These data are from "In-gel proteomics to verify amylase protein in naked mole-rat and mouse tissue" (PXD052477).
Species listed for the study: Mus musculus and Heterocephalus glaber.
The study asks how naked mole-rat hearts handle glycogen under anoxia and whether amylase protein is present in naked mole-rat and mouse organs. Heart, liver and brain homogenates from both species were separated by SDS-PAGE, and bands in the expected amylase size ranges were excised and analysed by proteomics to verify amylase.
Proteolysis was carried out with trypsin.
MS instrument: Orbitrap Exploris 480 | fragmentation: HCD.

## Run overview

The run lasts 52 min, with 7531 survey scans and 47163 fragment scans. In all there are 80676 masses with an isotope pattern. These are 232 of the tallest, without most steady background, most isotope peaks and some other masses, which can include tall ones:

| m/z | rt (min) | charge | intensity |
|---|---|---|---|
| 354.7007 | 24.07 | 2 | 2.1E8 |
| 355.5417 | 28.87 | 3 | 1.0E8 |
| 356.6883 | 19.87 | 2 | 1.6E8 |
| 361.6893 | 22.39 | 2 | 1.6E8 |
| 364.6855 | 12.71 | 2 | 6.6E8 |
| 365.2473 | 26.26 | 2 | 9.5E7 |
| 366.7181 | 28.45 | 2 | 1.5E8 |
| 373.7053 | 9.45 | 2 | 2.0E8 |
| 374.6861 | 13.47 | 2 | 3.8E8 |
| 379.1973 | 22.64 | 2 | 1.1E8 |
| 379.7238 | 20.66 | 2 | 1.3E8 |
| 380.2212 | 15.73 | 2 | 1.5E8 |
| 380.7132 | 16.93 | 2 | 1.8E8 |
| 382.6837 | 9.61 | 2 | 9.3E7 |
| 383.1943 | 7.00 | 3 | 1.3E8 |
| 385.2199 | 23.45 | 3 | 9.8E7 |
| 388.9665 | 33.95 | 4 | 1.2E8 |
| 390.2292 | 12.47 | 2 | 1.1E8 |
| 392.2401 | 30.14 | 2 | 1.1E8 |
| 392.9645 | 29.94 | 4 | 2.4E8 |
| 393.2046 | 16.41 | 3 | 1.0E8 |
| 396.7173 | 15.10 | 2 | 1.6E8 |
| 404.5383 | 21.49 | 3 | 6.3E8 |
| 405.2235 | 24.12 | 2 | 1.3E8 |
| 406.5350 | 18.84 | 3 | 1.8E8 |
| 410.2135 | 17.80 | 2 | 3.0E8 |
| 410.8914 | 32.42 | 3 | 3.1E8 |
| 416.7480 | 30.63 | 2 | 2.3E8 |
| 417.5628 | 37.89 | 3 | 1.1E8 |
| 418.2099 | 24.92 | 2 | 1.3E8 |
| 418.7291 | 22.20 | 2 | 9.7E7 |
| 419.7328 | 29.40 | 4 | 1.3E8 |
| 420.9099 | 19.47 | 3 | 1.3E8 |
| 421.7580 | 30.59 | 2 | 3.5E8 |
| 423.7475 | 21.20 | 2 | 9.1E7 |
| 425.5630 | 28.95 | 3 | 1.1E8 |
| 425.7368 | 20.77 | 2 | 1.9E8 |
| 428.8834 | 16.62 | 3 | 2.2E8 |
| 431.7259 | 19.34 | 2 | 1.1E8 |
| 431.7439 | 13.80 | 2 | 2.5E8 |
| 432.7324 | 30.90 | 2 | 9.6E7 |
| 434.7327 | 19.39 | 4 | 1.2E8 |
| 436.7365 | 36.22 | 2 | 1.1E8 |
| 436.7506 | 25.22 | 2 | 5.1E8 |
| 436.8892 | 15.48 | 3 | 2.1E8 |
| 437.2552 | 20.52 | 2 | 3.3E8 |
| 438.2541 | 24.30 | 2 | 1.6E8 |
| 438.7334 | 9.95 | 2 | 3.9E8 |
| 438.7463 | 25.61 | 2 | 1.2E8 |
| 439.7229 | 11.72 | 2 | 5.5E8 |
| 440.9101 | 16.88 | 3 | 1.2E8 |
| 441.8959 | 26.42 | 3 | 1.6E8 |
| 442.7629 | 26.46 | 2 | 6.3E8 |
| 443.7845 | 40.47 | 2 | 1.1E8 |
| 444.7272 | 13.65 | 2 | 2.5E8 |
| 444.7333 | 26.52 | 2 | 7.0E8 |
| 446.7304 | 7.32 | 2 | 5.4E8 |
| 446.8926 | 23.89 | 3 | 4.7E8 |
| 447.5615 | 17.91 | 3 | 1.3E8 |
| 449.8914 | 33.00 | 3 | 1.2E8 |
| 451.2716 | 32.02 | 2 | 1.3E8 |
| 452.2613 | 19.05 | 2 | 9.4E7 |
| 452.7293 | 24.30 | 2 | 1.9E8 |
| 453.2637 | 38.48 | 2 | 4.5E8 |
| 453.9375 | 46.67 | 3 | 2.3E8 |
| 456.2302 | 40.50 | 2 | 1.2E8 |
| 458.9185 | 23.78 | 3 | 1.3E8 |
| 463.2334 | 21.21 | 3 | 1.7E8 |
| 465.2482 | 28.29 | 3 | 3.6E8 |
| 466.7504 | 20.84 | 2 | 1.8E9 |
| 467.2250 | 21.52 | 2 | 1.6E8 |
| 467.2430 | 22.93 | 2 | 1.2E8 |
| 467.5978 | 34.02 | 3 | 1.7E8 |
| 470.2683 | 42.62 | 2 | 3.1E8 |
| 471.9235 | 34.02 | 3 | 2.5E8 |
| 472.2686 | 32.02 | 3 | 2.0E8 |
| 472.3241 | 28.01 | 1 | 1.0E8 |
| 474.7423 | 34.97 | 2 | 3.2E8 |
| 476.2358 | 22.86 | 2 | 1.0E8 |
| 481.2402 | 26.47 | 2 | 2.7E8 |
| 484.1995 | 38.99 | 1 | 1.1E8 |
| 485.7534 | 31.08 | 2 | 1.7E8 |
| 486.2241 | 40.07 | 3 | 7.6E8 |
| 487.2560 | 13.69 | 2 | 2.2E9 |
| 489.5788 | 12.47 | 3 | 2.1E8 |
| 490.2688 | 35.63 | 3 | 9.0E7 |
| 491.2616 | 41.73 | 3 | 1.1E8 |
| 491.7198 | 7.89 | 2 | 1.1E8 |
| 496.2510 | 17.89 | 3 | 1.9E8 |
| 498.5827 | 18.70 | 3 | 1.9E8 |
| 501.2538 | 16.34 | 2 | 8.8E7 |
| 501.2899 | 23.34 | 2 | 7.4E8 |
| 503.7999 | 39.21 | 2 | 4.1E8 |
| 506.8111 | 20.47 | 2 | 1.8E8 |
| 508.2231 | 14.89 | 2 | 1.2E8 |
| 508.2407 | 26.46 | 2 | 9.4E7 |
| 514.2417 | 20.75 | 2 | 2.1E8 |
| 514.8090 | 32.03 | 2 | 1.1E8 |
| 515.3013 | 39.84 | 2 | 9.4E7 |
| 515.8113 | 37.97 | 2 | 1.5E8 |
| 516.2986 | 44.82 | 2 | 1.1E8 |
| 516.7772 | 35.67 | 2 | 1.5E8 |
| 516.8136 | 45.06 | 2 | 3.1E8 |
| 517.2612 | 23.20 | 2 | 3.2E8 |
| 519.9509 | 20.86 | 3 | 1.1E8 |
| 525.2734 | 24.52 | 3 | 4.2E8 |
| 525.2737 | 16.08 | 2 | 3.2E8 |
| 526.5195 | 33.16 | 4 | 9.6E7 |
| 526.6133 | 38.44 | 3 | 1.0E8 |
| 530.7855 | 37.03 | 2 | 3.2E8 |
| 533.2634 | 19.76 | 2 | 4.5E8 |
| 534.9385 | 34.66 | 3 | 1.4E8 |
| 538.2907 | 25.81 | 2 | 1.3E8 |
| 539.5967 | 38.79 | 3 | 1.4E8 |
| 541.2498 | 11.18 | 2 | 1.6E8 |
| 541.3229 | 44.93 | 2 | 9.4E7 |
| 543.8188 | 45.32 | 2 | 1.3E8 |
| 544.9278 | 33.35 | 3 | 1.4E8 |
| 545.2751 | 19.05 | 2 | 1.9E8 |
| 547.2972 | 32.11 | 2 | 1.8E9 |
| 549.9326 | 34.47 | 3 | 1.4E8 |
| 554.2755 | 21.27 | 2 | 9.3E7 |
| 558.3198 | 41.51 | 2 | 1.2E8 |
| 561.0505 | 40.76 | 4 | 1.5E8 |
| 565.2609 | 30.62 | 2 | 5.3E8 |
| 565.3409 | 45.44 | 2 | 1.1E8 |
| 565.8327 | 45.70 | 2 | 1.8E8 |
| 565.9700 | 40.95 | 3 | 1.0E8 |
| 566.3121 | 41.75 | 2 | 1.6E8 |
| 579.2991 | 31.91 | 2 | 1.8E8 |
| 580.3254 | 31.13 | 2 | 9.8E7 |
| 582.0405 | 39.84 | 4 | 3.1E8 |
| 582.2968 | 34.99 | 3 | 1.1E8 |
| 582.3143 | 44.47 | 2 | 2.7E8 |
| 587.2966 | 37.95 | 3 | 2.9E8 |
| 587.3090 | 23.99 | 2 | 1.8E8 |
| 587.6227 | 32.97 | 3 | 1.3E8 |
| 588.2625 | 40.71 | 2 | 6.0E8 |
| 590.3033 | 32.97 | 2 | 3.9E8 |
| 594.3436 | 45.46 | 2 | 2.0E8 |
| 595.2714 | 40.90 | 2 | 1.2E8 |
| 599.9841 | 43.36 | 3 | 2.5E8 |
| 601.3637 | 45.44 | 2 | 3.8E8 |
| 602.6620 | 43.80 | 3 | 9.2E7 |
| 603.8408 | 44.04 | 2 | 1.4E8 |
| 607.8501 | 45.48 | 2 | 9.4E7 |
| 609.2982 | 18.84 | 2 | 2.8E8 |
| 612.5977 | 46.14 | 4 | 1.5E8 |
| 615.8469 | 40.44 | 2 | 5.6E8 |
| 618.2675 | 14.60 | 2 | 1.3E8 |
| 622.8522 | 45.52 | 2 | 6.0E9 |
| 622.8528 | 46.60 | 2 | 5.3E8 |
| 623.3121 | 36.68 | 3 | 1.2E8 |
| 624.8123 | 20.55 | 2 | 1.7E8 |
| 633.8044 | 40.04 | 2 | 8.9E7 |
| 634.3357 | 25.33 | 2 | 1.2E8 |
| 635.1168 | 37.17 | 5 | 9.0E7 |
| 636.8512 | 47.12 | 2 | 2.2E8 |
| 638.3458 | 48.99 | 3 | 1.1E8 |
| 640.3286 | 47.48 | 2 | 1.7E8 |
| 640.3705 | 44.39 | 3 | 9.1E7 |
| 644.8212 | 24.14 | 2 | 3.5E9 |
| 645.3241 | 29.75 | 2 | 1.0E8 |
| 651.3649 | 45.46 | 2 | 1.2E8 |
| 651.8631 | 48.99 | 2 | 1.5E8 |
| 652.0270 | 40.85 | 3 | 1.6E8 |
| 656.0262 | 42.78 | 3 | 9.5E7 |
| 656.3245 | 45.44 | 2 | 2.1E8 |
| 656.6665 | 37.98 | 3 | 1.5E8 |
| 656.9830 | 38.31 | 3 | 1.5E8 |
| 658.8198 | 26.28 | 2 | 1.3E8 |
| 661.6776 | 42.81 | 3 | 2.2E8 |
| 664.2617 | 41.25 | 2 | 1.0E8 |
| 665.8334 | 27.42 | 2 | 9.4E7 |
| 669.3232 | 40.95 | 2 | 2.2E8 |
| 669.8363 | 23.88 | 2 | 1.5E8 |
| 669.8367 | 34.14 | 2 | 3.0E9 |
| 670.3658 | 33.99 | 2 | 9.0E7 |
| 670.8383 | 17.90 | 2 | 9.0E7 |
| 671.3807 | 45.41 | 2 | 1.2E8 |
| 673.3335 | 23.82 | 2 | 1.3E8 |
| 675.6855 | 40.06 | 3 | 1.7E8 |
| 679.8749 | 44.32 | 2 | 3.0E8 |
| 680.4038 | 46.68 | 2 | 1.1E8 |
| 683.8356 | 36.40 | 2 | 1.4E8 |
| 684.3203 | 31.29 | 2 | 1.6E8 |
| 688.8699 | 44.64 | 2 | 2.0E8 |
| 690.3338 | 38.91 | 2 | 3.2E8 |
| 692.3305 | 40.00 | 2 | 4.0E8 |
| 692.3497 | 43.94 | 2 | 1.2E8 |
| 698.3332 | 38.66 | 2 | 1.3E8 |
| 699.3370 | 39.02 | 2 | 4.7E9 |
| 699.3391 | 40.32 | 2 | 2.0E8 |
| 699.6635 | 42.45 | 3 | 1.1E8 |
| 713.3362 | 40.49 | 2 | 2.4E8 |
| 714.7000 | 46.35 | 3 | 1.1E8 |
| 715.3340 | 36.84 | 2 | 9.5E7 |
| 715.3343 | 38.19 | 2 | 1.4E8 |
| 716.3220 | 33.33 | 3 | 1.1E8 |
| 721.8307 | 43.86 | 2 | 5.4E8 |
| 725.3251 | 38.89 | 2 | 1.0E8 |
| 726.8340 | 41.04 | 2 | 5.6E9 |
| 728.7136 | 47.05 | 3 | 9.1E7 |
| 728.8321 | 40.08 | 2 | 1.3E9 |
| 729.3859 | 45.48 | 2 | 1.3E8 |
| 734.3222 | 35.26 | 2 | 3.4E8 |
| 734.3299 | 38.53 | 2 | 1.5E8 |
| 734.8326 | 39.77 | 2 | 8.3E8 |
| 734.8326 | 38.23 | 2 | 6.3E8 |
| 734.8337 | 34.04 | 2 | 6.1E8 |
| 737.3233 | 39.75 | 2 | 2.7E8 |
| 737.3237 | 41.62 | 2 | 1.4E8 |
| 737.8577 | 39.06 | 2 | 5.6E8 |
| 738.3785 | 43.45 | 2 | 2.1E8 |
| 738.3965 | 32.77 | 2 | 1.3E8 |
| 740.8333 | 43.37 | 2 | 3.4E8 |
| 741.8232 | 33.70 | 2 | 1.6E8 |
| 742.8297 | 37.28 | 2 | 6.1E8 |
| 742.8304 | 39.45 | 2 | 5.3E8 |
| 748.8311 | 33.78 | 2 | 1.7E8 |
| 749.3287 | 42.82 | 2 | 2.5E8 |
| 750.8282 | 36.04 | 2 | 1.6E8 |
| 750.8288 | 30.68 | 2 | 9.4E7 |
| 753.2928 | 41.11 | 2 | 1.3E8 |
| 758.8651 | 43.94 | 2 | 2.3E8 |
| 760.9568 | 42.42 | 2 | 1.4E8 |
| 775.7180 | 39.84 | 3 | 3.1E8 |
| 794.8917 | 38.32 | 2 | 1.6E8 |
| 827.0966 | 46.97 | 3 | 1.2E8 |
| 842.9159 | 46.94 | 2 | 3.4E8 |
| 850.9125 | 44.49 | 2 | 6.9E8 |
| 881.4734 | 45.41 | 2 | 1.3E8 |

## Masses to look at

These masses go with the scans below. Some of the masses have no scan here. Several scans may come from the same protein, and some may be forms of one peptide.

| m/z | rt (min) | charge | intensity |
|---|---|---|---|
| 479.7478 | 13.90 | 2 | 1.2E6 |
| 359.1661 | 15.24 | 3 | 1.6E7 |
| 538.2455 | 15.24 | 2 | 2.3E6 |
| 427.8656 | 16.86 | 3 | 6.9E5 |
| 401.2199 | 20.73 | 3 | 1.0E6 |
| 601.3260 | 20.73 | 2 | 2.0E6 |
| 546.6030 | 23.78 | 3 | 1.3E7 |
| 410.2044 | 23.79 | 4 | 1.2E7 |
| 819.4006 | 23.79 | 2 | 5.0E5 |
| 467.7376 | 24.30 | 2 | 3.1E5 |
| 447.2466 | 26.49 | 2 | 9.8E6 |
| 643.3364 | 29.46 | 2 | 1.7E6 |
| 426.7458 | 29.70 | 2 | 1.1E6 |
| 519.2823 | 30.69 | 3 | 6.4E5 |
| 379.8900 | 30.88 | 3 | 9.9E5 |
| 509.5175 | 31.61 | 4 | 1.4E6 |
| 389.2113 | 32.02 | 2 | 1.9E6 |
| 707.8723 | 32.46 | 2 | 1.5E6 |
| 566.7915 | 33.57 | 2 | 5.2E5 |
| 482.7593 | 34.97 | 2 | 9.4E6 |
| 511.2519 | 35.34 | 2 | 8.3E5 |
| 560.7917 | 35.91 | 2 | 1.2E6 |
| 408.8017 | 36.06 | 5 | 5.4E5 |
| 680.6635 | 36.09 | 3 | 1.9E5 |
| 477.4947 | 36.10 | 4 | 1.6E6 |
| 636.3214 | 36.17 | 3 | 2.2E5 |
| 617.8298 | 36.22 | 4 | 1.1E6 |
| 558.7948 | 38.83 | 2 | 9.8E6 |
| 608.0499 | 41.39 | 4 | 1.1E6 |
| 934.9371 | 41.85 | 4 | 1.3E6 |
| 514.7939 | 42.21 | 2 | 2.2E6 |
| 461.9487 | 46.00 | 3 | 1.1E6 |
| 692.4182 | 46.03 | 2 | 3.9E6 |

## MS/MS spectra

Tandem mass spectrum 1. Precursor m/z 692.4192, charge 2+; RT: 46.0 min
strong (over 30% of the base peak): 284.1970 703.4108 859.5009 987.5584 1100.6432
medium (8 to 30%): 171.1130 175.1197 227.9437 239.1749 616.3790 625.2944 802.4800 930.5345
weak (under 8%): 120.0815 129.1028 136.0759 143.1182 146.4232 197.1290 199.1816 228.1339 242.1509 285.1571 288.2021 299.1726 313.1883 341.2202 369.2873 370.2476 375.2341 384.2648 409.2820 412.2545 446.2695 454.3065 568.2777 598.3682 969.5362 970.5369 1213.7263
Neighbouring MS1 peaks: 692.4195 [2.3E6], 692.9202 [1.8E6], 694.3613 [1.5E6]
Annotation: 175.1197 is y1, 288.2021 is y2, 375.2341 is y3, 446.2695 is y4, 616.3790 is y6, 703.4108 is y7, 802.4800 is y8, 859.5009 is y9, 930.5345 is y10, 987.5584 is y11, 1100.6432 is y12, 1213.7263 is y13, 171.1130 is b2, 284.1970 is b3, 454.3065 is b5, 598.3682 is y6-H2O, 970.5369 is y11-NH3, 143.1182 is a2, 228.1339 is int AGV, 242.1509 is int IGA, 285.1571 is int GAGV, 299.1726 is int IGAG
Ranking:
1) VAIIGAGVSGLASIR (prob. 0.99)
Protein: Dimethylaniline monooxygenase [N-oxide-forming] 3 (LOC101711325, G5BGT6, Heterocephalus glaber)

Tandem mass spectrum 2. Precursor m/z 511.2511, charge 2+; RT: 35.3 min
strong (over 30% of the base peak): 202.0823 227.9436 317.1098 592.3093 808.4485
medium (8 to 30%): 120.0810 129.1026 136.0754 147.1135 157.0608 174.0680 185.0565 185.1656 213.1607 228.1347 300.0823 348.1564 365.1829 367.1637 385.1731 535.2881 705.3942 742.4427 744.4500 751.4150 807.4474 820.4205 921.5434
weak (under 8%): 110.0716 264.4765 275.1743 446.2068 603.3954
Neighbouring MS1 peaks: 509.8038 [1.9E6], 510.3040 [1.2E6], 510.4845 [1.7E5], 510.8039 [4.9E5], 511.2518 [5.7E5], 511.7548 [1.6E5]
Annotation: 147.1135 is y1, 365.1829 is y2, 535.2881 is y4, 592.3093 is y5, 705.3942 is y6, 820.4205 is y7, 202.0823 is b2, 317.1098 is b3, 129.1026 is y1-H2O, 348.1564 is y2-NH3, 185.0565 is b2-NH3, 300.0823 is b3-NH3, 228.1347 is int IGG, 446.2068 is int GGLW(diox)
Ranking:
1) SNDIGGLW(diox)K (prob. 0.90)
Protein: Dimethylaniline monooxygenase [N-oxide-forming] 3 (LOC101711325, G5BGT6, Heterocephalus glaber)

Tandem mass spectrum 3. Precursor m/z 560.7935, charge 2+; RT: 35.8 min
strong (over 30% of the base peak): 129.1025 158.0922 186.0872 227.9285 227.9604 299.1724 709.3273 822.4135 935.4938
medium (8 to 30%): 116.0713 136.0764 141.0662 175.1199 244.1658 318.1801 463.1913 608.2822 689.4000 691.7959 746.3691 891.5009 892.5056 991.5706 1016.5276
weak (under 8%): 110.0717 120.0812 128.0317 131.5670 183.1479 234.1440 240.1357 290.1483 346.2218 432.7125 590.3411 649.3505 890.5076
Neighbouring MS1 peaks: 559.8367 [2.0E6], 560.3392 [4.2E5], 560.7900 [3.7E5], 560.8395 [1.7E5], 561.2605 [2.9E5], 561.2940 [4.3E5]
Annotation: 175.1199 is y1, 290.1483 is y2, 608.2822 is y4, 709.3273 is y5, 822.4135 is y6, 935.4938 is y7, 186.0872 is b2, 299.1724 is b3, 463.1913 is y3-NH3, 158.0922 is a2
Ranking:
1) NAILTQW(kyn)DR (prob. 0.90)
Protein: Dimethylaniline monooxygenase [N-oxide-forming] 3 (LOC101711325, G5BGT6, Heterocephalus glaber) (or a close relative)

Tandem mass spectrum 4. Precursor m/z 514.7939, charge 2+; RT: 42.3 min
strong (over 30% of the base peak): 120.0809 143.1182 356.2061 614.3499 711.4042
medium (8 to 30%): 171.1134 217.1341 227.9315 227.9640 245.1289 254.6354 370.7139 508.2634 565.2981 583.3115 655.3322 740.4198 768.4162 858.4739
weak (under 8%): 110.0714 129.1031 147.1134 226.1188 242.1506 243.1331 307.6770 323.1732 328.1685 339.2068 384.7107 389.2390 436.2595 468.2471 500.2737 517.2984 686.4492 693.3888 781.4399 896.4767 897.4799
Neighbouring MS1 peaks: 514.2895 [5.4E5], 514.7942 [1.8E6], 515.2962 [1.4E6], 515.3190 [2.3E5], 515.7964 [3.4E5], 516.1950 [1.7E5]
Annotation: 147.1134 is y1, 389.2390 is y3, 517.2984 is y4, 614.3499 is y5, 307.6770 is y5(2+), 711.4042 is y6, 356.2061 is y6(2+), 858.4739 is y7, 171.1134 is b2, 129.1031 is y1-H2O, 500.2737 is y4-NH3, 693.3888 is y6-H2O, 143.1182 is a2, 217.1341 is int FP-CO, 226.1188 is int PQ, 242.1506 is int QL, 243.1331 is int LE, 245.1289 is int FP, 323.1732 is int PPQ, 468.2471 is int PQLE, 565.2981 is int PPQLE, 120.0809 is immonium F
Ranking:
1) GIFPPQLEK (prob. 0.99)
Protein: Dimethylaniline monooxygenase [N-oxide-forming] 3 (LOC101711325, G5BGT6, Heterocephalus glaber)

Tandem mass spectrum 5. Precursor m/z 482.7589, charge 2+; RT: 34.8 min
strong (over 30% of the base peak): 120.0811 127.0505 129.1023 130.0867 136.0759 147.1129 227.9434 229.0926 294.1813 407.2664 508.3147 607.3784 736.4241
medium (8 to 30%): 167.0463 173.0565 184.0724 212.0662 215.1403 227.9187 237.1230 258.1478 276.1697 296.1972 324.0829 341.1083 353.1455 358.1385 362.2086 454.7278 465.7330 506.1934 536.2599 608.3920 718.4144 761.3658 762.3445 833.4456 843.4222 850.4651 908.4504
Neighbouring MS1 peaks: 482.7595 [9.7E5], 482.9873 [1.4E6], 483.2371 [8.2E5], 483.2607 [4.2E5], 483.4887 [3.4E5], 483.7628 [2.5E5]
Annotation: 147.1129 is y1, 294.1813 is y2, 407.2664 is y3, 508.3147 is y4, 607.3784 is y5, 736.4241 is y6, 850.4651 is y7, 229.0926 is b2, 358.1385 is b3, 129.1023 is y1-H2O, 130.0867 is y1-NH3, 276.1697 is y2-H2O, 718.4144 is y6-H2O, 833.4456 is y7-NH3, 212.0662 is b2-NH3, 341.1083 is b3-NH3, 215.1403 is int TL, 362.2086 is int TLF, 120.0811 is immonium F
Ranking:
1) NNEVTLFK (prob. 0.99)
Protein: Dimethylaniline monooxygenase [N-oxide-forming] 3 (LOC101711325, G5BGT6, Heterocephalus glaber)

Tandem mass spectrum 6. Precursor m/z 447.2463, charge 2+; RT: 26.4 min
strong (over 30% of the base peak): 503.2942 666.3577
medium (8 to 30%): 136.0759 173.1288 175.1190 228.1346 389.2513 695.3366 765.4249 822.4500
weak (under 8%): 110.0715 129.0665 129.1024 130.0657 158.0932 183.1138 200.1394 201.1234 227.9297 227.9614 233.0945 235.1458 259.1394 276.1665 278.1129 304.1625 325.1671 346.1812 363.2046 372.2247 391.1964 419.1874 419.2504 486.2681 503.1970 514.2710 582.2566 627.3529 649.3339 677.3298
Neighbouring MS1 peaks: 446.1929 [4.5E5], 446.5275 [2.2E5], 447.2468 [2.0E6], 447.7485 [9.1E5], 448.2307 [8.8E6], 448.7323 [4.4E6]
Annotation: 175.1190 is y1, 276.1665 is y2, 389.2513 is y3, 503.2942 is y4, 666.3577 is y5, 765.4249 is y6, 822.4500 is y7, 129.0665 is b2, 228.1346 is b3, 391.1964 is b4, 158.0932 is y1-NH3, 259.1394 is y2-NH3, 372.2247 is y3-NH3, 486.2681 is y4-NH3, 649.3339 is y5-NH3, 325.1671 is y5-NH3(2+), 200.1394 is a3, 363.2046 is a4, 278.1129 is int YN, 136.0759 is immonium Y
Ranking:
1) AGVYNLTR (prob. 0.99)
Protein: Peroxisomal trans-2-enoyl-CoA reductase (Pecr, A0AAX6Q3M7, Heterocephalus glaber)

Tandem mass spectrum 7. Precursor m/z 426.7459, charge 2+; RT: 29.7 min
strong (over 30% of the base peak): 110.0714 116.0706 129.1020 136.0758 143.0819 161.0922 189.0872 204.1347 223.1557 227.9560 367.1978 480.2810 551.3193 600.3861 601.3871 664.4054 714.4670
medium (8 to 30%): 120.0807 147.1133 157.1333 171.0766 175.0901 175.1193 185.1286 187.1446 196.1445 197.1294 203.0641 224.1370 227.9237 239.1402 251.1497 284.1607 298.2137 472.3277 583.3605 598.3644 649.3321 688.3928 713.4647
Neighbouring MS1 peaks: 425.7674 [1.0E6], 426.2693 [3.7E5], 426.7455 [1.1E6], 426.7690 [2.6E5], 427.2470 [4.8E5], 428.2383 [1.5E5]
Annotation: 147.1133 is y1, 204.1347 is y2, 367.1978 is y3, 480.2810 is y4, 551.3193 is y5, 664.4054 is y6, 189.0872 is b2, 129.1020 is y1-H2O, 171.0766 is b2-H2O, 284.1607 is b3-H2O, 161.0922 is a2, 157.1333 is int LA-CO, 185.1286 is int LA, 298.2137 is int LAL, 136.0758 is immonium Y
Ranking:
1) STLALYGK (prob. 0.99)
Protein: Peroxisomal trans-2-enoyl-CoA reductase (Pecr, A0AAX6Q3M7, Heterocephalus glaber)

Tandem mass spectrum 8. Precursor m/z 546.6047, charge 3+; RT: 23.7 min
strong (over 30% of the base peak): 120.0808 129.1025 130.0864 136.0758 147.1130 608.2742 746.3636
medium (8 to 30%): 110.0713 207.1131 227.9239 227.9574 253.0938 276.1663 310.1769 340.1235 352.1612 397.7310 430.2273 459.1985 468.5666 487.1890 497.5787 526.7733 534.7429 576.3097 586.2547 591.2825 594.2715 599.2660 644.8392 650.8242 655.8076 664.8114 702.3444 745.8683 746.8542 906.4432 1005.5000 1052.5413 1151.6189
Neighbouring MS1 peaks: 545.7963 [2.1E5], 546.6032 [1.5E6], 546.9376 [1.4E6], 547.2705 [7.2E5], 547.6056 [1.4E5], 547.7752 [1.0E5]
Annotation: 147.1130 is y1, 310.1769 is y2, 397.7310 is y7(2+), 1052.5413 is y9, 526.7733 is y9(2+), 1151.6189 is y10, 576.3097 is y10(2+), 644.8392 is y11(2+), 430.2273 is y11(3+), 702.3444 is y12(2+), 468.5666 is y12(3+), 745.8683 is y13(2+), 497.5787 is y13(3+), 487.1890 is b4, 586.2547 is b5, 608.2742 is b11(2+), 664.8114 is b12(2+), 129.1025 is y1-H2O, 130.0864 is y1-NH3, 599.2660 is b11-H2O(2+), 655.8076 is b12-H2O(2+), 207.1131 is a2, 459.1985 is a4, 253.0938 is int DH, 340.1235 is int SDH, 352.1612 is int DHV, 110.0713 is immonium H, 120.0808 is immonium F, 136.0758 is immonium Y, 746.3636 is y13(2+)+i
Ranking:
1) FSDHVEEGRASIYK (prob. 0.99)
Protein: Dimethylaniline monooxygenase [N-oxide-forming] 3 (LOC101711325, G5BGT6, Heterocephalus glaber)

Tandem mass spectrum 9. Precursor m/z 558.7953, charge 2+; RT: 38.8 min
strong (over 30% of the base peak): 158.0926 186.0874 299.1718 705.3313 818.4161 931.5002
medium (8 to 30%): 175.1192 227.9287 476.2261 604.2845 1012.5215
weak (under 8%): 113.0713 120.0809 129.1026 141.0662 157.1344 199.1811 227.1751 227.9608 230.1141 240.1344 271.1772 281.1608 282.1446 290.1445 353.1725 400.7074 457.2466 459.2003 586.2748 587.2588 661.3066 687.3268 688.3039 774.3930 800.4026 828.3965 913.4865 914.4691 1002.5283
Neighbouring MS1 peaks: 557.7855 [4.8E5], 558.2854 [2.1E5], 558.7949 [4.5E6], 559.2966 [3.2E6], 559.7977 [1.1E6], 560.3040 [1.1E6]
Against scan 3, this peptide measures about 4.00 Da lighter. Recurring here: scan 3's b2, b3, y1 and y2. Shifted by that mass: scan 3's y4 to 604.2845, y5 to 705.3313, y6 to 818.4161, y7 to 931.5002.
Annotation: 175.1192 is y1, 290.1445 is y2, 476.2261 is y3, 604.2845 is y4, 705.3313 is y5, 353.1725 is y5(2+), 818.4161 is y6, 931.5002 is y7, 1002.5283 is y8, 186.0874 is b2, 299.1718 is b3, 459.2003 is y3-NH3, 586.2748 is y4-H2O, 587.2588 is y4-NH3, 687.3268 is y5-H2O, 688.3039 is y5-NH3, 800.4026 is y6-H2O, 400.7074 is y6-H2O(2+), 913.4865 is y7-H2O, 914.4691 is y7-NH3, 457.2466 is y7-H2O(2+), 281.1608 is b3-H2O, 282.1446 is b3-NH3, 158.0926 is a2, 271.1772 is a3, 199.1811 is int IL-CO, 227.1751 is int IL, 230.1141 is int TQ
Ranking:
1) NAILTQWDR (prob. 0.99)
Protein: Dimethylaniline monooxygenase [N-oxide-forming] 3 (LOC101711325, G5BGT6, Heterocephalus glaber) (or a close relative)

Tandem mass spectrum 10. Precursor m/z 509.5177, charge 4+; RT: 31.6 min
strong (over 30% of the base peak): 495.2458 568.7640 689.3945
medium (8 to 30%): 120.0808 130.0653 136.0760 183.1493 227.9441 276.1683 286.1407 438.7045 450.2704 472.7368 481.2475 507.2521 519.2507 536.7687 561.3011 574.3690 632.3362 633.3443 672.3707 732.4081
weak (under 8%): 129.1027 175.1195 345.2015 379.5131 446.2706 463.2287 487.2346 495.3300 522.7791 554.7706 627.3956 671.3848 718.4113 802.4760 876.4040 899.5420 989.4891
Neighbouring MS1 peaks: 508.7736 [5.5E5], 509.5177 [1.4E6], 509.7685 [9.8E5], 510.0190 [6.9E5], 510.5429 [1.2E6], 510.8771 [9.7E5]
Annotation: 574.3690 is y5, 689.3945 is y6, 345.2015 is y6(2+), 802.4760 is y7, 899.5420 is y8, 450.2704 is y8(2+), 276.1683 is b2, 876.4040 is b7, 438.7045 is b7(2+), 989.4891 is b8, 495.2458 is b8(2+), 568.7640 is b9(2+), 379.5131 is b9(3+), 129.1027 is y1-H2O, 671.3848 is y6-H2O, 672.3707 is y6-NH3, 286.1407 is int LN(deam)G, 120.0808 is immonium F, 136.0760 is immonium Y
Ranking:
1) FKHENYGLM(ox)PLN(deam)GTLRK (prob. 0.90)
Protein: Dimethylaniline monooxygenase [N-oxide-forming] 3 (LOC101711325, G5BGT6, Heterocephalus glaber)

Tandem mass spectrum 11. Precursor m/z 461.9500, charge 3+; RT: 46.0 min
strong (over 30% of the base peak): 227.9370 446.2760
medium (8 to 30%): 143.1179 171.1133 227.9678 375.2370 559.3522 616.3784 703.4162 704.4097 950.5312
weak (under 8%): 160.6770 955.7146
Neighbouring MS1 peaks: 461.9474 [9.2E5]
The same neutral mass as scan 1, in a different charge state and at about the same time. Recurring here: that scan's b2, y3, y4, y6 and y7.
Annotation: 375.2370 is y3, 446.2760 is y4, 559.3522 is y5, 616.3784 is y6, 703.4162 is y7, 171.1133 is b2, 143.1179 is a2
Ranking:
1) VAIIGAGVSGLASIR (prob. 0.90)
Protein: Dimethylaniline monooxygenase [N-oxide-forming] 3 (LOC101711325, G5BGT6, Heterocephalus glaber)

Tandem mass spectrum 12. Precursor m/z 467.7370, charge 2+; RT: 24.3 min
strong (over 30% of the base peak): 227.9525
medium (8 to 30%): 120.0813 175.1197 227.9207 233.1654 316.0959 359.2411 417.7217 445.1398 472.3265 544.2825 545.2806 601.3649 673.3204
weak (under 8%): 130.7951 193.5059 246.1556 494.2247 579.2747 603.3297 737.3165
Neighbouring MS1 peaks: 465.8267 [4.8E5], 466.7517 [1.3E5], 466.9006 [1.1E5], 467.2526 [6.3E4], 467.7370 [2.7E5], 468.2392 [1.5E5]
Annotation: 175.1197 is y1, 246.1556 is y2, 359.2411 is y3, 472.3265 is y4, 601.3649 is y5, 316.0959 is b3-H2O, 445.1398 is b4-H2O
Ranking:
1) EGM(ox)ELLAR (prob. 0.99)
Protein: Rab3 GTPase-activating protein non-catalytic subunit (Rab3gap2, Q8BMG7, Mus musculus)

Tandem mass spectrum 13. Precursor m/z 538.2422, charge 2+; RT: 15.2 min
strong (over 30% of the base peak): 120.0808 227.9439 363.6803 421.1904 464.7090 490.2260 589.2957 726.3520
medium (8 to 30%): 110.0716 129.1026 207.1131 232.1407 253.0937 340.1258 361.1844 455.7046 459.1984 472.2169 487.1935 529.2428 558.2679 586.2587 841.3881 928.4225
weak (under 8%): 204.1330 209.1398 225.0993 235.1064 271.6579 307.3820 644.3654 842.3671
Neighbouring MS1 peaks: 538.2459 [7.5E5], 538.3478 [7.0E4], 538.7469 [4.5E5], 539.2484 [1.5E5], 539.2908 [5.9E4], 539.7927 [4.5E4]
Against scan 8, this peptide measures about 562.32 Da lighter. Recurring here: scan 8's b4 and b5. Moved by the same mass, divided by the ion's charge: scan 8's y9 to 490.2260 (y4 here), y10 to 589.2957 (y5 here), y11(2+) to 363.6803 (y6(2+) here), y12(2+) to 421.1904 (y7(2+) here), y13(2+) to 464.7090 (y8(2+) here).
Annotation: 232.1407 is y2, 361.1844 is y3, 490.2260 is y4, 589.2957 is y5, 726.3520 is y6, 363.6803 is y6(2+), 841.3881 is y7, 421.1904 is y7(2+), 928.4225 is y8, 464.7090 is y8(2+), 235.1064 is b2, 487.1935 is b4, 586.2587 is b5, 472.2169 is y4-H2O, 455.7046 is y8-H2O(2+), 207.1131 is a2, 459.1984 is a4, 558.2679 is a5, 529.2428 is parent-H2O(2+), 225.0993 is int DH-CO, 253.0937 is int DH, 340.1258 is int SDH, 110.0716 is immonium H, 120.0808 is immonium F
Ranking:
1) FSDHVEEGR (prob. 0.90)
Protein: Dimethylaniline monooxygenase [N-oxide-forming] 3 (LOC101711325, G5BGT6, Heterocephalus glaber)

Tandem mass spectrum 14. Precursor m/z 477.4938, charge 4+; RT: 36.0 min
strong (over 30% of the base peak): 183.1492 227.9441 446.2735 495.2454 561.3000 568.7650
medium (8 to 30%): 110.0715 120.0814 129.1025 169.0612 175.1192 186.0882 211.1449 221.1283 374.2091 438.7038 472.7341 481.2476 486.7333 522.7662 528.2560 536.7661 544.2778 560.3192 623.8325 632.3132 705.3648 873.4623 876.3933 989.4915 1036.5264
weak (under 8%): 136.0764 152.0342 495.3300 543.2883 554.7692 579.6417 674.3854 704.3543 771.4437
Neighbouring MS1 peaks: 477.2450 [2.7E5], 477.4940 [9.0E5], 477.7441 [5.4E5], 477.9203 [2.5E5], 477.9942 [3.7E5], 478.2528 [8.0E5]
Relative to scan 10, the neutral mass is about 128.10 Da lighter. Shared peaks include scan 10's b7, b7(2+), b8, b8(2+) and b9(2+). Moved by the same mass: that scan's y5 to 446.2735 (y4 here), y6 to 561.3000 (y5 here), y7 to 674.3854 (y6 here), y8 to 771.4437 (y7 here).
Annotation: 175.1192 is y1, 446.2735 is y4, 561.3000 is y5, 674.3854 is y6, 771.4437 is y7, 876.3933 is b7, 438.7038 is b7(2+), 989.4915 is b8, 495.2454 is b8(2+), 568.7650 is b9(2+), 543.2883 is y5-H2O, 544.2778 is y5-NH3, 486.7333 is b8-NH3(2+), 183.1492 is int PL-CO, 211.1449 is int PL, 110.0715 is immonium H, 120.0814 is immonium F, 136.0764 is immonium Y
Ranking:
1) FKHENYGLM(ox)PLN(deam)GTLR (prob. 0.90)
Protein: Dimethylaniline monooxygenase [N-oxide-forming] 3 (LOC101711325, G5BGT6, Heterocephalus glaber)

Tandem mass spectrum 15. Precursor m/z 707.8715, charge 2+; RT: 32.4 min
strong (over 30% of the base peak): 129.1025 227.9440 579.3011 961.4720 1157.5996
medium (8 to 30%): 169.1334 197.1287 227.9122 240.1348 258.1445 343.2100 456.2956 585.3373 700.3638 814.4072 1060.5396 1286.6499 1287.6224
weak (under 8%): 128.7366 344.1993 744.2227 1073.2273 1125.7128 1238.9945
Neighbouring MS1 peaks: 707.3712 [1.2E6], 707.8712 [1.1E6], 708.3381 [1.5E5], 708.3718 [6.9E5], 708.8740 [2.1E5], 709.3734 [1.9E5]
Annotation: 343.2100 is y3, 456.2956 is y4, 585.3373 is y5, 700.3638 is y6, 814.4072 is y7, 961.4720 is y8, 1060.5396 is y9, 1157.5996 is y10, 579.3011 is y10(2+), 1286.6499 is y11, 258.1445 is b2, 240.1348 is b2-H2O, 169.1334 is int PV-CO, 197.1287 is int PV, 344.1993 is int PVF
Ranking:
1) KEPVFNDELPAR (prob. 0.99)
Protein: Dimethylaniline monooxygenase [N-oxide-forming] 3 (LOC101711325, G5BGT6, Heterocephalus glaber)

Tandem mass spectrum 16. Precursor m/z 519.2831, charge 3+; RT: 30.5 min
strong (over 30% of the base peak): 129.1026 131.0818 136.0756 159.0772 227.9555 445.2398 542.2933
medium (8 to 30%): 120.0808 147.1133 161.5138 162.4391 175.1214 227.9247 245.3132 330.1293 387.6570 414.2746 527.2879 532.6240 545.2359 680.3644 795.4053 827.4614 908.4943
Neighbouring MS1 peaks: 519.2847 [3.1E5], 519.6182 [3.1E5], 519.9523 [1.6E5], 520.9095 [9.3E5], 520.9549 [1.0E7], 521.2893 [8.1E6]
Annotation: 147.1133 is y1, 131.0818 is y2(2+), 445.2398 is y4, 542.2933 is y5, 827.4614 is y8, 159.0772 is b2, 129.1026 is y1-H2O, 330.1293 is int AEE, 414.2746 is int LKAT
Ranking:
1) SAAEELKATLPPSNK (prob. 0.90)
Protein: Peroxisomal trans-2-enoyl-CoA reductase (Pecr, A0AAX6Q3M7, Heterocephalus glaber)

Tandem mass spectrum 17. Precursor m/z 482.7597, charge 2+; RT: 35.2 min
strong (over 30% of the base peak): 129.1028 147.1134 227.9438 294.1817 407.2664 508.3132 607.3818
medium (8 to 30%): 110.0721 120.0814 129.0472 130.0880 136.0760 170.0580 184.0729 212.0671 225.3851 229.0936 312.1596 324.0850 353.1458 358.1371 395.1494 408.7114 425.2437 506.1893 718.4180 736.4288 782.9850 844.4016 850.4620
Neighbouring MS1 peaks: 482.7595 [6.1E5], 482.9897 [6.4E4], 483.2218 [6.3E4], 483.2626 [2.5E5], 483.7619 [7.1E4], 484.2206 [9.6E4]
The same precursor as scan 5 and at about the same time. The peaks in common include scan 5's b3, y1, y2, y3, y4, y5, y6 and y7.
Annotation: 147.1134 is y1, 294.1817 is y2, 407.2664 is y3, 508.3132 is y4, 607.3818 is y5, 736.4288 is y6, 850.4620 is y7, 229.0936 is b2, 358.1371 is b3, 129.1028 is y1-H2O, 130.0880 is y1-NH3, 718.4180 is y6-H2O, 212.0671 is b2-NH3, 120.0814 is immonium F
Ranking:
1) NNEVTLFK (prob. 0.99)
Protein: Dimethylaniline monooxygenase [N-oxide-forming] 3 (LOC101711325, G5BGT6, Heterocephalus glaber)

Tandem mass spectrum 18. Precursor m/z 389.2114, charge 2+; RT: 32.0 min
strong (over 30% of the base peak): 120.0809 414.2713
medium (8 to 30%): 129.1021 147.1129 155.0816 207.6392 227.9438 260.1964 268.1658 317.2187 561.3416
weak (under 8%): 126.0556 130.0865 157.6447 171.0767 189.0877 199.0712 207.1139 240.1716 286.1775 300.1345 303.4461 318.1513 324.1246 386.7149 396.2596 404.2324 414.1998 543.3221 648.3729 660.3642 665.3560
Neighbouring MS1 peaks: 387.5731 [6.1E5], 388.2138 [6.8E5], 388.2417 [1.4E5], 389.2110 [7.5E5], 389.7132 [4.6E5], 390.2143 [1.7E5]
Annotation: 147.1129 is y1, 260.1964 is y2, 317.2187 is y3, 414.2713 is y4, 207.6392 is y4(2+), 561.3416 is y5, 648.3729 is y6, 129.1021 is y1-H2O, 130.0865 is y1-NH3, 396.2596 is y4-H2O, 199.0712 is b2-H2O, 189.0877 is a2, 155.0816 is int PG, 268.1658 is int PGL, 120.0809 is immonium F
Ranking:
1) ESFPGLK (prob. 0.99)
Protein: Dimethylaniline monooxygenase [N-oxide-forming] 3 (LOC101711325, G5BGT6, Heterocephalus glaber)

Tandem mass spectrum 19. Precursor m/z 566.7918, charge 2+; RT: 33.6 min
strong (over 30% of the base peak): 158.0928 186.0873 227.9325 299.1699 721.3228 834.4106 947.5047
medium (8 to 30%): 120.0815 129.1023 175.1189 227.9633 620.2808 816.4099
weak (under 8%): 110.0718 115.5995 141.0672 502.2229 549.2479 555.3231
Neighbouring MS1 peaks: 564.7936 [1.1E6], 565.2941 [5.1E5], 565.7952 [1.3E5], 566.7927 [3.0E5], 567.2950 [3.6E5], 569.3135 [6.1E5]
Against scan 9, the neutral mass is about 15.99 Da heavier. The peaks in common include that scan's b2, b3 and y1. Shifted by that mass: that scan's y4 to 620.2808, y5 to 721.3228, y6 to 834.4106, y7 to 947.5047.
Annotation: 175.1189 is y1, 620.2808 is y4, 721.3228 is y5, 834.4106 is y6, 947.5047 is y7, 186.0873 is b2, 299.1699 is b3, 816.4099 is y6-H2O, 158.0928 is a2
Ranking:
1) NAILTQW(ox)DR (prob. 0.70)
Protein: Dimethylaniline monooxygenase [N-oxide-forming] 3 (LOC101711325, G5BGT6, Heterocephalus glaber) (or a close relative), if the peptide is right

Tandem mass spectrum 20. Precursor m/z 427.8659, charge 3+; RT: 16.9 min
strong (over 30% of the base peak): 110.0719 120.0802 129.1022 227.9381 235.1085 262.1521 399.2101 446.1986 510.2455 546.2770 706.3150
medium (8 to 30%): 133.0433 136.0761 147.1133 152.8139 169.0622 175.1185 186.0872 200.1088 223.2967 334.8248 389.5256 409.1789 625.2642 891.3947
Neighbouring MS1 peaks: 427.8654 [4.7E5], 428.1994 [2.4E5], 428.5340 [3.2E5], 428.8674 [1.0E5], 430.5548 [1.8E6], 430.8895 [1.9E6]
Annotation: 175.1185 is y1, 262.1521 is y2, 399.2101 is y3, 200.1088 is y3(2+), 546.2770 is y4, 706.3150 is y5, 891.3947 is y7, 446.1986 is y7(2+), 510.2455 is y8(2+), 389.5256 is y9(3+), 409.1789 is y6-NH3(2+), 235.1085 is a2, 186.0872 is int GQ, 110.0719 is immonium H, 120.0802 is immonium F, 133.0433 is immonium C(cam)
Ranking:
1) DFKGQC(cam)FHSR (prob. 0.99)
Protein: Dimethylaniline monooxygenase [N-oxide-forming] 3 (LOC101711325, G5BGT6, Heterocephalus glaber)

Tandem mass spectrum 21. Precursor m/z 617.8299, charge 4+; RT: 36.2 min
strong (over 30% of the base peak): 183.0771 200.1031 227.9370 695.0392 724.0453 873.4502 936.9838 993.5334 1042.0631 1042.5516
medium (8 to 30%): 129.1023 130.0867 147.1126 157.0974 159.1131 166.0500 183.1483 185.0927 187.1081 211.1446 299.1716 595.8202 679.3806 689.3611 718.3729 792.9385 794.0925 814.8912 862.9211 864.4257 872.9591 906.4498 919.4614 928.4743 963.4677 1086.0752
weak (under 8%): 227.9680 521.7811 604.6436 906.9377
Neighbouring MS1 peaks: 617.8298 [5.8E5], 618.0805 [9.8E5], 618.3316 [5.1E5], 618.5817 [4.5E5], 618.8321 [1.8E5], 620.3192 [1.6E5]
Annotation: 147.1126 is y1, 679.3806 is y11(2+), 792.9385 is y13(2+), 872.9591 is y14(2+), 936.9838 is y15(2+), 993.5334 is y16(2+), 1042.0631 is y17(2+), 695.0392 is y17(3+), 724.0453 is y18(3+), 200.1031 is b2, 299.1716 is b3, 129.1023 is y1-H2O, 130.0867 is y1-NH3, 928.4743 is y15-NH3(2+), 183.0771 is b2-NH3, 157.0974 is int SP-CO, 159.1131 is int VS-CO, 183.1483 is int PI-CO, 185.0927 is int SP, 187.1081 is int VS, 211.1446 is int PI
Ranking:
1) AQVSPIQC(cam)NIRKEEEVNNLVK (prob. 0.90)
Protein: Peroxisomal trans-2-enoyl-CoA reductase (Pecr, A0AAX6Q3M7, Heterocephalus glaber)

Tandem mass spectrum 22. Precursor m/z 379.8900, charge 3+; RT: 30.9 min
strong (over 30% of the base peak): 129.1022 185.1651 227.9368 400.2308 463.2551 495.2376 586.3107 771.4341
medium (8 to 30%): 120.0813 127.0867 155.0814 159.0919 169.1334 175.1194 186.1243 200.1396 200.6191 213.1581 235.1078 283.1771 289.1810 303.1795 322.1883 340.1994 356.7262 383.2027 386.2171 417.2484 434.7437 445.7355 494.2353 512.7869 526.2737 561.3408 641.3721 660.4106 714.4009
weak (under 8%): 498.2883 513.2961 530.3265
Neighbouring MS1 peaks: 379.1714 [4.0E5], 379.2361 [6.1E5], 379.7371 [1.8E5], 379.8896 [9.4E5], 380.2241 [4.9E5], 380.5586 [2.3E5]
Annotation: 175.1194 is y1, 303.1795 is y3, 400.2308 is y4, 200.6191 is y4(2+), 586.3107 is y5, 714.4009 is y6, 771.4341 is y7, 386.2171 is y7(2+), 434.7437 is y8(2+), 463.2551 is y9(2+), 512.7869 is y10(2+), 213.1581 is b2, 383.2027 is y4-NH3, 185.1651 is a2, 127.0867 is int GP-CO, 155.0814 is int GP, 186.1243 is int GK, 283.1771 is int PGK, 340.1994 is int GPGK, 159.0919 is immonium W
Ranking:
1) LVGPGKWPGAR (prob. 0.99)
Protein: Dimethylaniline monooxygenase [N-oxide-forming] 3 (LOC101711325, G5BGT6, Heterocephalus glaber)

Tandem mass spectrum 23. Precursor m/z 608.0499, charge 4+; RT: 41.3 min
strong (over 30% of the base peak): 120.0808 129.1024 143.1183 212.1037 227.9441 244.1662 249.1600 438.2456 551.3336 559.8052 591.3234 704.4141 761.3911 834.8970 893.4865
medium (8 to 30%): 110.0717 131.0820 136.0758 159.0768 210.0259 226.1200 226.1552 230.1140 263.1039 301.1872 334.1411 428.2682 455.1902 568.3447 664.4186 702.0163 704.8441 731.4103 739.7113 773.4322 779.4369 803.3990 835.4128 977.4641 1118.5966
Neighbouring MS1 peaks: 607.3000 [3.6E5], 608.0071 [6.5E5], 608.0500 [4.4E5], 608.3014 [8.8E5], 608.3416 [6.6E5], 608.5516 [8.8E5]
Annotation: 244.1662 is y2, 568.3447 is y5, 731.4103 is y6, 704.8441 is y12(2+), 834.8970 is y14(2+), 977.4641 is y17(2+), 159.0768 is b2, 230.1140 is b3, 761.3911 is b8, 129.1024 is y1-H2O, 226.1552 is y2-H2O, 212.1037 is b3-H2O, 131.0820 is a2, 334.1411 is int FDA, 110.0717 is immonium H, 120.0808 is immonium F, 136.0758 is immonium Y
Ranking:
1) ASAVFDAVM(ox)IC(cam)SGHHVYPNIPK (prob. 0.90)
Protein: Dimethylaniline monooxygenase [N-oxide-forming] 3 (LOC101711325, G5BGT6, Heterocephalus glaber)

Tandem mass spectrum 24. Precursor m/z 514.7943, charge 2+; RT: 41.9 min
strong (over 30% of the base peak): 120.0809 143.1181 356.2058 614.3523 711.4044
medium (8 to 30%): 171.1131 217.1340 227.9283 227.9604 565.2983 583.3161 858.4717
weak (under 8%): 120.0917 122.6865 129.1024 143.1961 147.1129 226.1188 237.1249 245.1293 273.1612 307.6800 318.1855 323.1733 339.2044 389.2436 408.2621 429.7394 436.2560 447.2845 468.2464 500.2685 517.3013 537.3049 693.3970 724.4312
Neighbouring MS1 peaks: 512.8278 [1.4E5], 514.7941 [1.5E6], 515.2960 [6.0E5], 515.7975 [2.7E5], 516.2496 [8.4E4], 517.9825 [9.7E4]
The same precursor as scan 4 and at about the same time. The peaks in common include that scan's y1, y3, y4, y5, y5(2+), y6, y6(2+) and y7.
Annotation: 147.1129 is y1, 389.2436 is y3, 517.3013 is y4, 614.3523 is y5, 307.6800 is y5(2+), 711.4044 is y6, 356.2058 is y6(2+), 858.4717 is y7, 429.7394 is y7(2+), 171.1131 is b2, 318.1855 is b3, 129.1024 is y1-H2O, 500.2685 is y4-NH3, 693.3970 is y6-H2O, 143.1181 is a2, 217.1340 is int FP-CO, 226.1188 is int PQ, 245.1293 is int FP, 323.1733 is int PPQ, 339.2044 is int PQL, 436.2560 is int PPQL, 468.2464 is int PQLE, 565.2983 is int PPQLE, 120.0809 is immonium F
Ranking:
1) GIFPPQLEK (prob. 0.99)
Protein: Dimethylaniline monooxygenase [N-oxide-forming] 3 (LOC101711325, G5BGT6, Heterocephalus glaber)

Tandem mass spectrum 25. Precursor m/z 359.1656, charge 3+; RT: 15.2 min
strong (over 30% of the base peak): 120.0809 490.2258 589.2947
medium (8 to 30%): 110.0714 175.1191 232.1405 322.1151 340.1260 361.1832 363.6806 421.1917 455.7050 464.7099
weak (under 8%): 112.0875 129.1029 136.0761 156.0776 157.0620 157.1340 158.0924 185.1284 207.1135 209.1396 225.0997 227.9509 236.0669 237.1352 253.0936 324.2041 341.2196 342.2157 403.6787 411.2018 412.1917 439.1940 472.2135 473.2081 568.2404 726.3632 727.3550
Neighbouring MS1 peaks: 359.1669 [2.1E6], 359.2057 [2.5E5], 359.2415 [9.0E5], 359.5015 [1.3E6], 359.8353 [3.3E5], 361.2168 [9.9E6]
The same neutral mass as scan 13, at another charge and at about the same time. Shared peaks include that scan's y2, y3, y4, y5, y6(2+), y7(2+) and y8(2+).
Annotation: 175.1191 is y1, 232.1405 is y2, 361.1832 is y3, 490.2258 is y4, 589.2947 is y5, 363.6806 is y6(2+), 421.1917 is y7(2+), 464.7099 is y8(2+), 158.0924 is y1-NH3, 472.2135 is y4-H2O, 412.1917 is y7-H2O(2+), 455.7050 is y8-H2O(2+), 207.1135 is a2, 209.1396 is int HV-CO, 225.0997 is int DH-CO, 237.1352 is int HV, 253.0936 is int DH, 322.1151 is int SDH-H2O, 340.1260 is int SDH, 439.1940 is int SDHV, 110.0714 is immonium H, 112.0875 is immonium R-NH3, 120.0809 is immonium F
Ranking:
1) FSDHVEEGR (prob. 0.99)
Protein: Dimethylaniline monooxygenase [N-oxide-forming] 3 (LOC101711325, G5BGT6, Heterocephalus glaber)

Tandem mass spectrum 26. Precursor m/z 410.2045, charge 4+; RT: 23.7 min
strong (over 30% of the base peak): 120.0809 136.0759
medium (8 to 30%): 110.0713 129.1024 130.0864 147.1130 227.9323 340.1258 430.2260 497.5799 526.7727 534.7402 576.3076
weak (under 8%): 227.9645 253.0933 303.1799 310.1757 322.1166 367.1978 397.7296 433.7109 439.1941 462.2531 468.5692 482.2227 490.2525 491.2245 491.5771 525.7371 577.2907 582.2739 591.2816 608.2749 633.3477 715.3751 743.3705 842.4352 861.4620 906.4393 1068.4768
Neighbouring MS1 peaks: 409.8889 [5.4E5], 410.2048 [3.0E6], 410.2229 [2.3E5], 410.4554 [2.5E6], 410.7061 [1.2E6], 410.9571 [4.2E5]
Same neutral mass as scan 8, in a different charge state and at about the same time. Recurring here: scan 8's y1, y2, y7(2+), y9(2+), y10(2+), y11(3+), y12(3+) and y13(3+).
Annotation: 147.1130 is y1, 310.1757 is y2, 397.7296 is y7(2+), 462.2531 is y8(2+), 526.7727 is y9(2+), 576.3076 is y10(2+), 430.2260 is y11(3+), 468.5692 is y12(3+), 497.5799 is y13(3+), 608.2749 is b11(2+), 129.1024 is y1-H2O, 130.0864 is y1-NH3, 253.0933 is int DH, 322.1166 is int SDH-H2O, 340.1258 is int SDH, 439.1941 is int SDHV, 110.0713 is immonium H, 120.0809 is immonium F, 136.0759 is immonium Y
Ranking:
1) FSDHVEEGRASIYK (prob. 0.99)
Protein: Dimethylaniline monooxygenase [N-oxide-forming] 3 (LOC101711325, G5BGT6, Heterocephalus glaber)
Likely interfering peptide: HRPELIDYGK [z=3] - 367.1978 is y3, 482.2227 is y4, 633.3477 is b5, 861.4620 is b7

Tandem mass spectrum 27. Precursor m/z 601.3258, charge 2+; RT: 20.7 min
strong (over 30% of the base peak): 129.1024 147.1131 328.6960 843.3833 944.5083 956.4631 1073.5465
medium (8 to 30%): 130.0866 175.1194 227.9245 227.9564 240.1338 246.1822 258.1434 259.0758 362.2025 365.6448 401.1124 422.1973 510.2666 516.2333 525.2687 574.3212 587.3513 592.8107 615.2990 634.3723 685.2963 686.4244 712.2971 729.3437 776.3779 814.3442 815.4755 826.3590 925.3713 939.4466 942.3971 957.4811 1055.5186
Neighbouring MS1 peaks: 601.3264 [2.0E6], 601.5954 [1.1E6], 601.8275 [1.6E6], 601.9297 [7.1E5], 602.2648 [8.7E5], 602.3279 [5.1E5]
Annotation: 147.1131 is y1, 246.1822 is y2, 587.3513 is y5, 686.4244 is y6, 815.4755 is y7, 944.5083 is y8, 1073.5465 is y9, 258.1434 is b2, 516.2333 is b4, 615.2990 is b5, 729.3437 is b6, 843.3833 is b7, 422.1973 is b7(2+), 956.4631 is b8, 129.1024 is y1-H2O, 130.0866 is y1-NH3, 240.1338 is b2-H2O, 826.3590 is b7-NH3, 939.4466 is b8-NH3, 592.8107 is parent-NH3(2+)
Ranking:
1) KEEEVNNLVK (prob. 0.99)
Protein: Peroxisomal trans-2-enoyl-CoA reductase (Pecr, A0AAX6Q3M7, Heterocephalus glaber)
Likely interfering peptide: EM(ox)QNQTLQEC(cam)YSQK [z=3] - 362.2025 is y3, 525.2687 is y4, 685.2963 is y5, 814.3442 is y6, 942.3971 is y7

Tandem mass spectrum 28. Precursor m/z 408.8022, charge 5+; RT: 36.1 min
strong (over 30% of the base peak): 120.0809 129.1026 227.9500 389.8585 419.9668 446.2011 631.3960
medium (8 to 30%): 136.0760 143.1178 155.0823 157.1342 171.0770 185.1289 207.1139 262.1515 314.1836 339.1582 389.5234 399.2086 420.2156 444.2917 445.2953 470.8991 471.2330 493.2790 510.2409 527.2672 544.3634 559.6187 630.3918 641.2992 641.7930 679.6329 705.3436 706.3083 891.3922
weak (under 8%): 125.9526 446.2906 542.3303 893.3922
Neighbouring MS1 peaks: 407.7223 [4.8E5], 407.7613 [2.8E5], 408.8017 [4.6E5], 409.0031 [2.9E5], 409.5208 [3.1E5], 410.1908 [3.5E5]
Compared with scan 20, this peptide measures about 758.40 Da heavier. Shared peaks include scan 20's y2, y3, y5, y7, y7(2+), y8(2+) and y9(3+).
Annotation: 262.1515 is y2, 399.2086 is y3, 706.3083 is y5, 891.3922 is y7, 446.2011 is y7(2+), 510.2409 is y8(2+), 389.5234 is y9(3+), 641.2992 is y10(2+), 705.3436 is y11(2+), 527.2672 is y13(3+), 559.6187 is y14(3+), 314.1836 is int KGQ, 120.0809 is immonium F, 389.8585 is y9(3+)+i
Ranking:
1) ESFPGLKDFKGQC(cam)FHSR (prob. 0.99)
Protein: Dimethylaniline monooxygenase [N-oxide-forming] 3 (LOC101711325, G5BGT6, Heterocephalus glaber)

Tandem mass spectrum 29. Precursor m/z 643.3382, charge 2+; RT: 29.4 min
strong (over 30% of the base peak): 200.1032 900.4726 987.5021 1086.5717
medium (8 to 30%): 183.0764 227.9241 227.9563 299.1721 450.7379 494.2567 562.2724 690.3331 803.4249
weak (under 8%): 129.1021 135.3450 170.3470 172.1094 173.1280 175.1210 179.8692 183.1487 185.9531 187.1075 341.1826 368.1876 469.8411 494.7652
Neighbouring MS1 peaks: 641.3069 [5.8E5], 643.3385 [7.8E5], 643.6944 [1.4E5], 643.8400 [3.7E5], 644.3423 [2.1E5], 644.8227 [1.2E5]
Relative to scan 21, this peptide measures about 1182.63 Da lighter. Recurring here: that scan's b2 and b3. Moved by the same mass, divided by the ion's charge: that scan's y17(2+) to 450.7379 (y7(2+) here).
Annotation: 175.1210 is y1, 562.2724 is y4, 690.3331 is y5, 803.4249 is y6, 900.4726 is y7, 450.7379 is y7(2+), 987.5021 is y8, 494.2567 is y8(2+), 1086.5717 is y9, 200.1032 is b2, 299.1721 is b3, 183.0764 is b2-NH3, 368.1876 is b4-H2O, 172.1094 is a2, 187.1075 is int VS
Ranking:
1) AQVSPIQC(cam)NIR (prob. 0.99)
Protein: Peroxisomal trans-2-enoyl-CoA reductase (Pecr, A0AAX6Q3M7, Heterocephalus glaber)

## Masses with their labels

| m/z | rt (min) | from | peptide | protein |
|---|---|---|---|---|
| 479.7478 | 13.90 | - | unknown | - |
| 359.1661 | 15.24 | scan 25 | FSDHVEEGR | Dimethylaniline monooxygenase [N-oxide-forming] 3 (G5BGT6) |
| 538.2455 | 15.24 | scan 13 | FSDHVEEGR | Dimethylaniline monooxygenase [N-oxide-forming] 3 (G5BGT6) |
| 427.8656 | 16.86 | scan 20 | DFKGQC(cam)FHSR | Dimethylaniline monooxygenase [N-oxide-forming] 3 (G5BGT6) |
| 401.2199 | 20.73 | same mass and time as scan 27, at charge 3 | KEEEVNNLVK | Pecr |
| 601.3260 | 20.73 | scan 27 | KEEEVNNLVK | Pecr |
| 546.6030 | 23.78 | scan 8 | FSDHVEEGRASIYK | Dimethylaniline monooxygenase [N-oxide-forming] 3 (G5BGT6) |
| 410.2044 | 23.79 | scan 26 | FSDHVEEGRASIYK | Dimethylaniline monooxygenase [N-oxide-forming] 3 (G5BGT6) |
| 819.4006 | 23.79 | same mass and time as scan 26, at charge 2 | FSDHVEEGRASIYK | Dimethylaniline monooxygenase [N-oxide-forming] 3 (G5BGT6) |
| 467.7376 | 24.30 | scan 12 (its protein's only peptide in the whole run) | EGM(ox)ELLAR | Rab3gap2 (rests on one peptide) |
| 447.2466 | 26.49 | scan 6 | AGVYNLTR | Pecr |
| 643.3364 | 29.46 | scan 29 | AQVSPIQC(cam)NIR | Pecr |
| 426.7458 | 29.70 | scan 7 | STLALYGK | Pecr |
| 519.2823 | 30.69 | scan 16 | SAAEELKATLPPSNK | Pecr |
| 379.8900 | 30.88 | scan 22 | LVGPGKWPGAR | Dimethylaniline monooxygenase [N-oxide-forming] 3 (G5BGT6) |
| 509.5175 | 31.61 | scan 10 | FKHENYGLM(ox)PLN(deam)GTLRK | Dimethylaniline monooxygenase [N-oxide-forming] 3 (G5BGT6) |
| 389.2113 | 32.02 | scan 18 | ESFPGLK | Dimethylaniline monooxygenase [N-oxide-forming] 3 (G5BGT6) |
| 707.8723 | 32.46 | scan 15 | KEPVFNDELPAR | Dimethylaniline monooxygenase [N-oxide-forming] 3 (G5BGT6) |
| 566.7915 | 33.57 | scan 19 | NAILTQW(ox)DR (uncertain) | Dimethylaniline monooxygenase [N-oxide-forming] 3 (G5BGT6) (or a close relative), if the peptide is right |
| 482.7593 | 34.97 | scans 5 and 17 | NNEVTLFK | Dimethylaniline monooxygenase [N-oxide-forming] 3 (G5BGT6) |
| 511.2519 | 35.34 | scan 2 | SNDIGGLW(diox)K | Dimethylaniline monooxygenase [N-oxide-forming] 3 (G5BGT6) |
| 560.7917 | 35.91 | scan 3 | NAILTQW(kyn)DR | Dimethylaniline monooxygenase [N-oxide-forming] 3 (G5BGT6) (or a close relative) |
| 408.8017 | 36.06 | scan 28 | ESFPGLKDFKGQC(cam)FHSR | Dimethylaniline monooxygenase [N-oxide-forming] 3 (G5BGT6) |
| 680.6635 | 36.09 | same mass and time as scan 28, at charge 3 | ESFPGLKDFKGQC(cam)FHSR | Dimethylaniline monooxygenase [N-oxide-forming] 3 (G5BGT6) |
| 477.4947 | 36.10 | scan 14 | FKHENYGLM(ox)PLN(deam)GTLR | Dimethylaniline monooxygenase [N-oxide-forming] 3 (G5BGT6) |
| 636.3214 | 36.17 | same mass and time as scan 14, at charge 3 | FKHENYGLM(ox)PLN(deam)GTLR | Dimethylaniline monooxygenase [N-oxide-forming] 3 (G5BGT6) |
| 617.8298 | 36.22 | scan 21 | AQVSPIQC(cam)NIRKEEEVNNLVK | Pecr |
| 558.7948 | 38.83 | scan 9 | NAILTQWDR | Dimethylaniline monooxygenase [N-oxide-forming] 3 (G5BGT6) (or a close relative) |
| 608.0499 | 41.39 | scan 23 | ASAVFDAVM(ox)IC(cam)SGHHVYPNIPK | Dimethylaniline monooxygenase [N-oxide-forming] 3 (G5BGT6) |
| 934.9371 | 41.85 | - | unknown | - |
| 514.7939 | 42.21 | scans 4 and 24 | GIFPPQLEK | Dimethylaniline monooxygenase [N-oxide-forming] 3 (G5BGT6) |
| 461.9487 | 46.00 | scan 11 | VAIIGAGVSGLASIR | Dimethylaniline monooxygenase [N-oxide-forming] 3 (G5BGT6) |
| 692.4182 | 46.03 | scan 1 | VAIIGAGVSGLASIR | Dimethylaniline monooxygenase [N-oxide-forming] 3 (G5BGT6) |

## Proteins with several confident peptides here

- Scans 1, 2, 3, 4, 5, 8, 9, 10, 11, 13, 14, 15, 17, 18, 20, 22, 23, 24, 25, 26 and 28: 15 peptides of Dimethylaniline monooxygenase [N-oxide-forming] 3 (LOC101711325, G5BGT6, Heterocephalus glaber). These scans cover residues 5-19, 34-56, 136-174, 264-291, 347-363 and 473-492 of its 532 residues. 1 of the peptides could also come from a close relative. Scan 19 may belong here too.
- Scans 6, 7, 16, 21, 27 and 29: 6 peptides of Peroxisomal trans-2-enoyl-CoA reductase (Pecr, A0AAX6Q3M7, Heterocephalus glaber). These scans cover residues 57-100 and 175-182 of its 299 residues.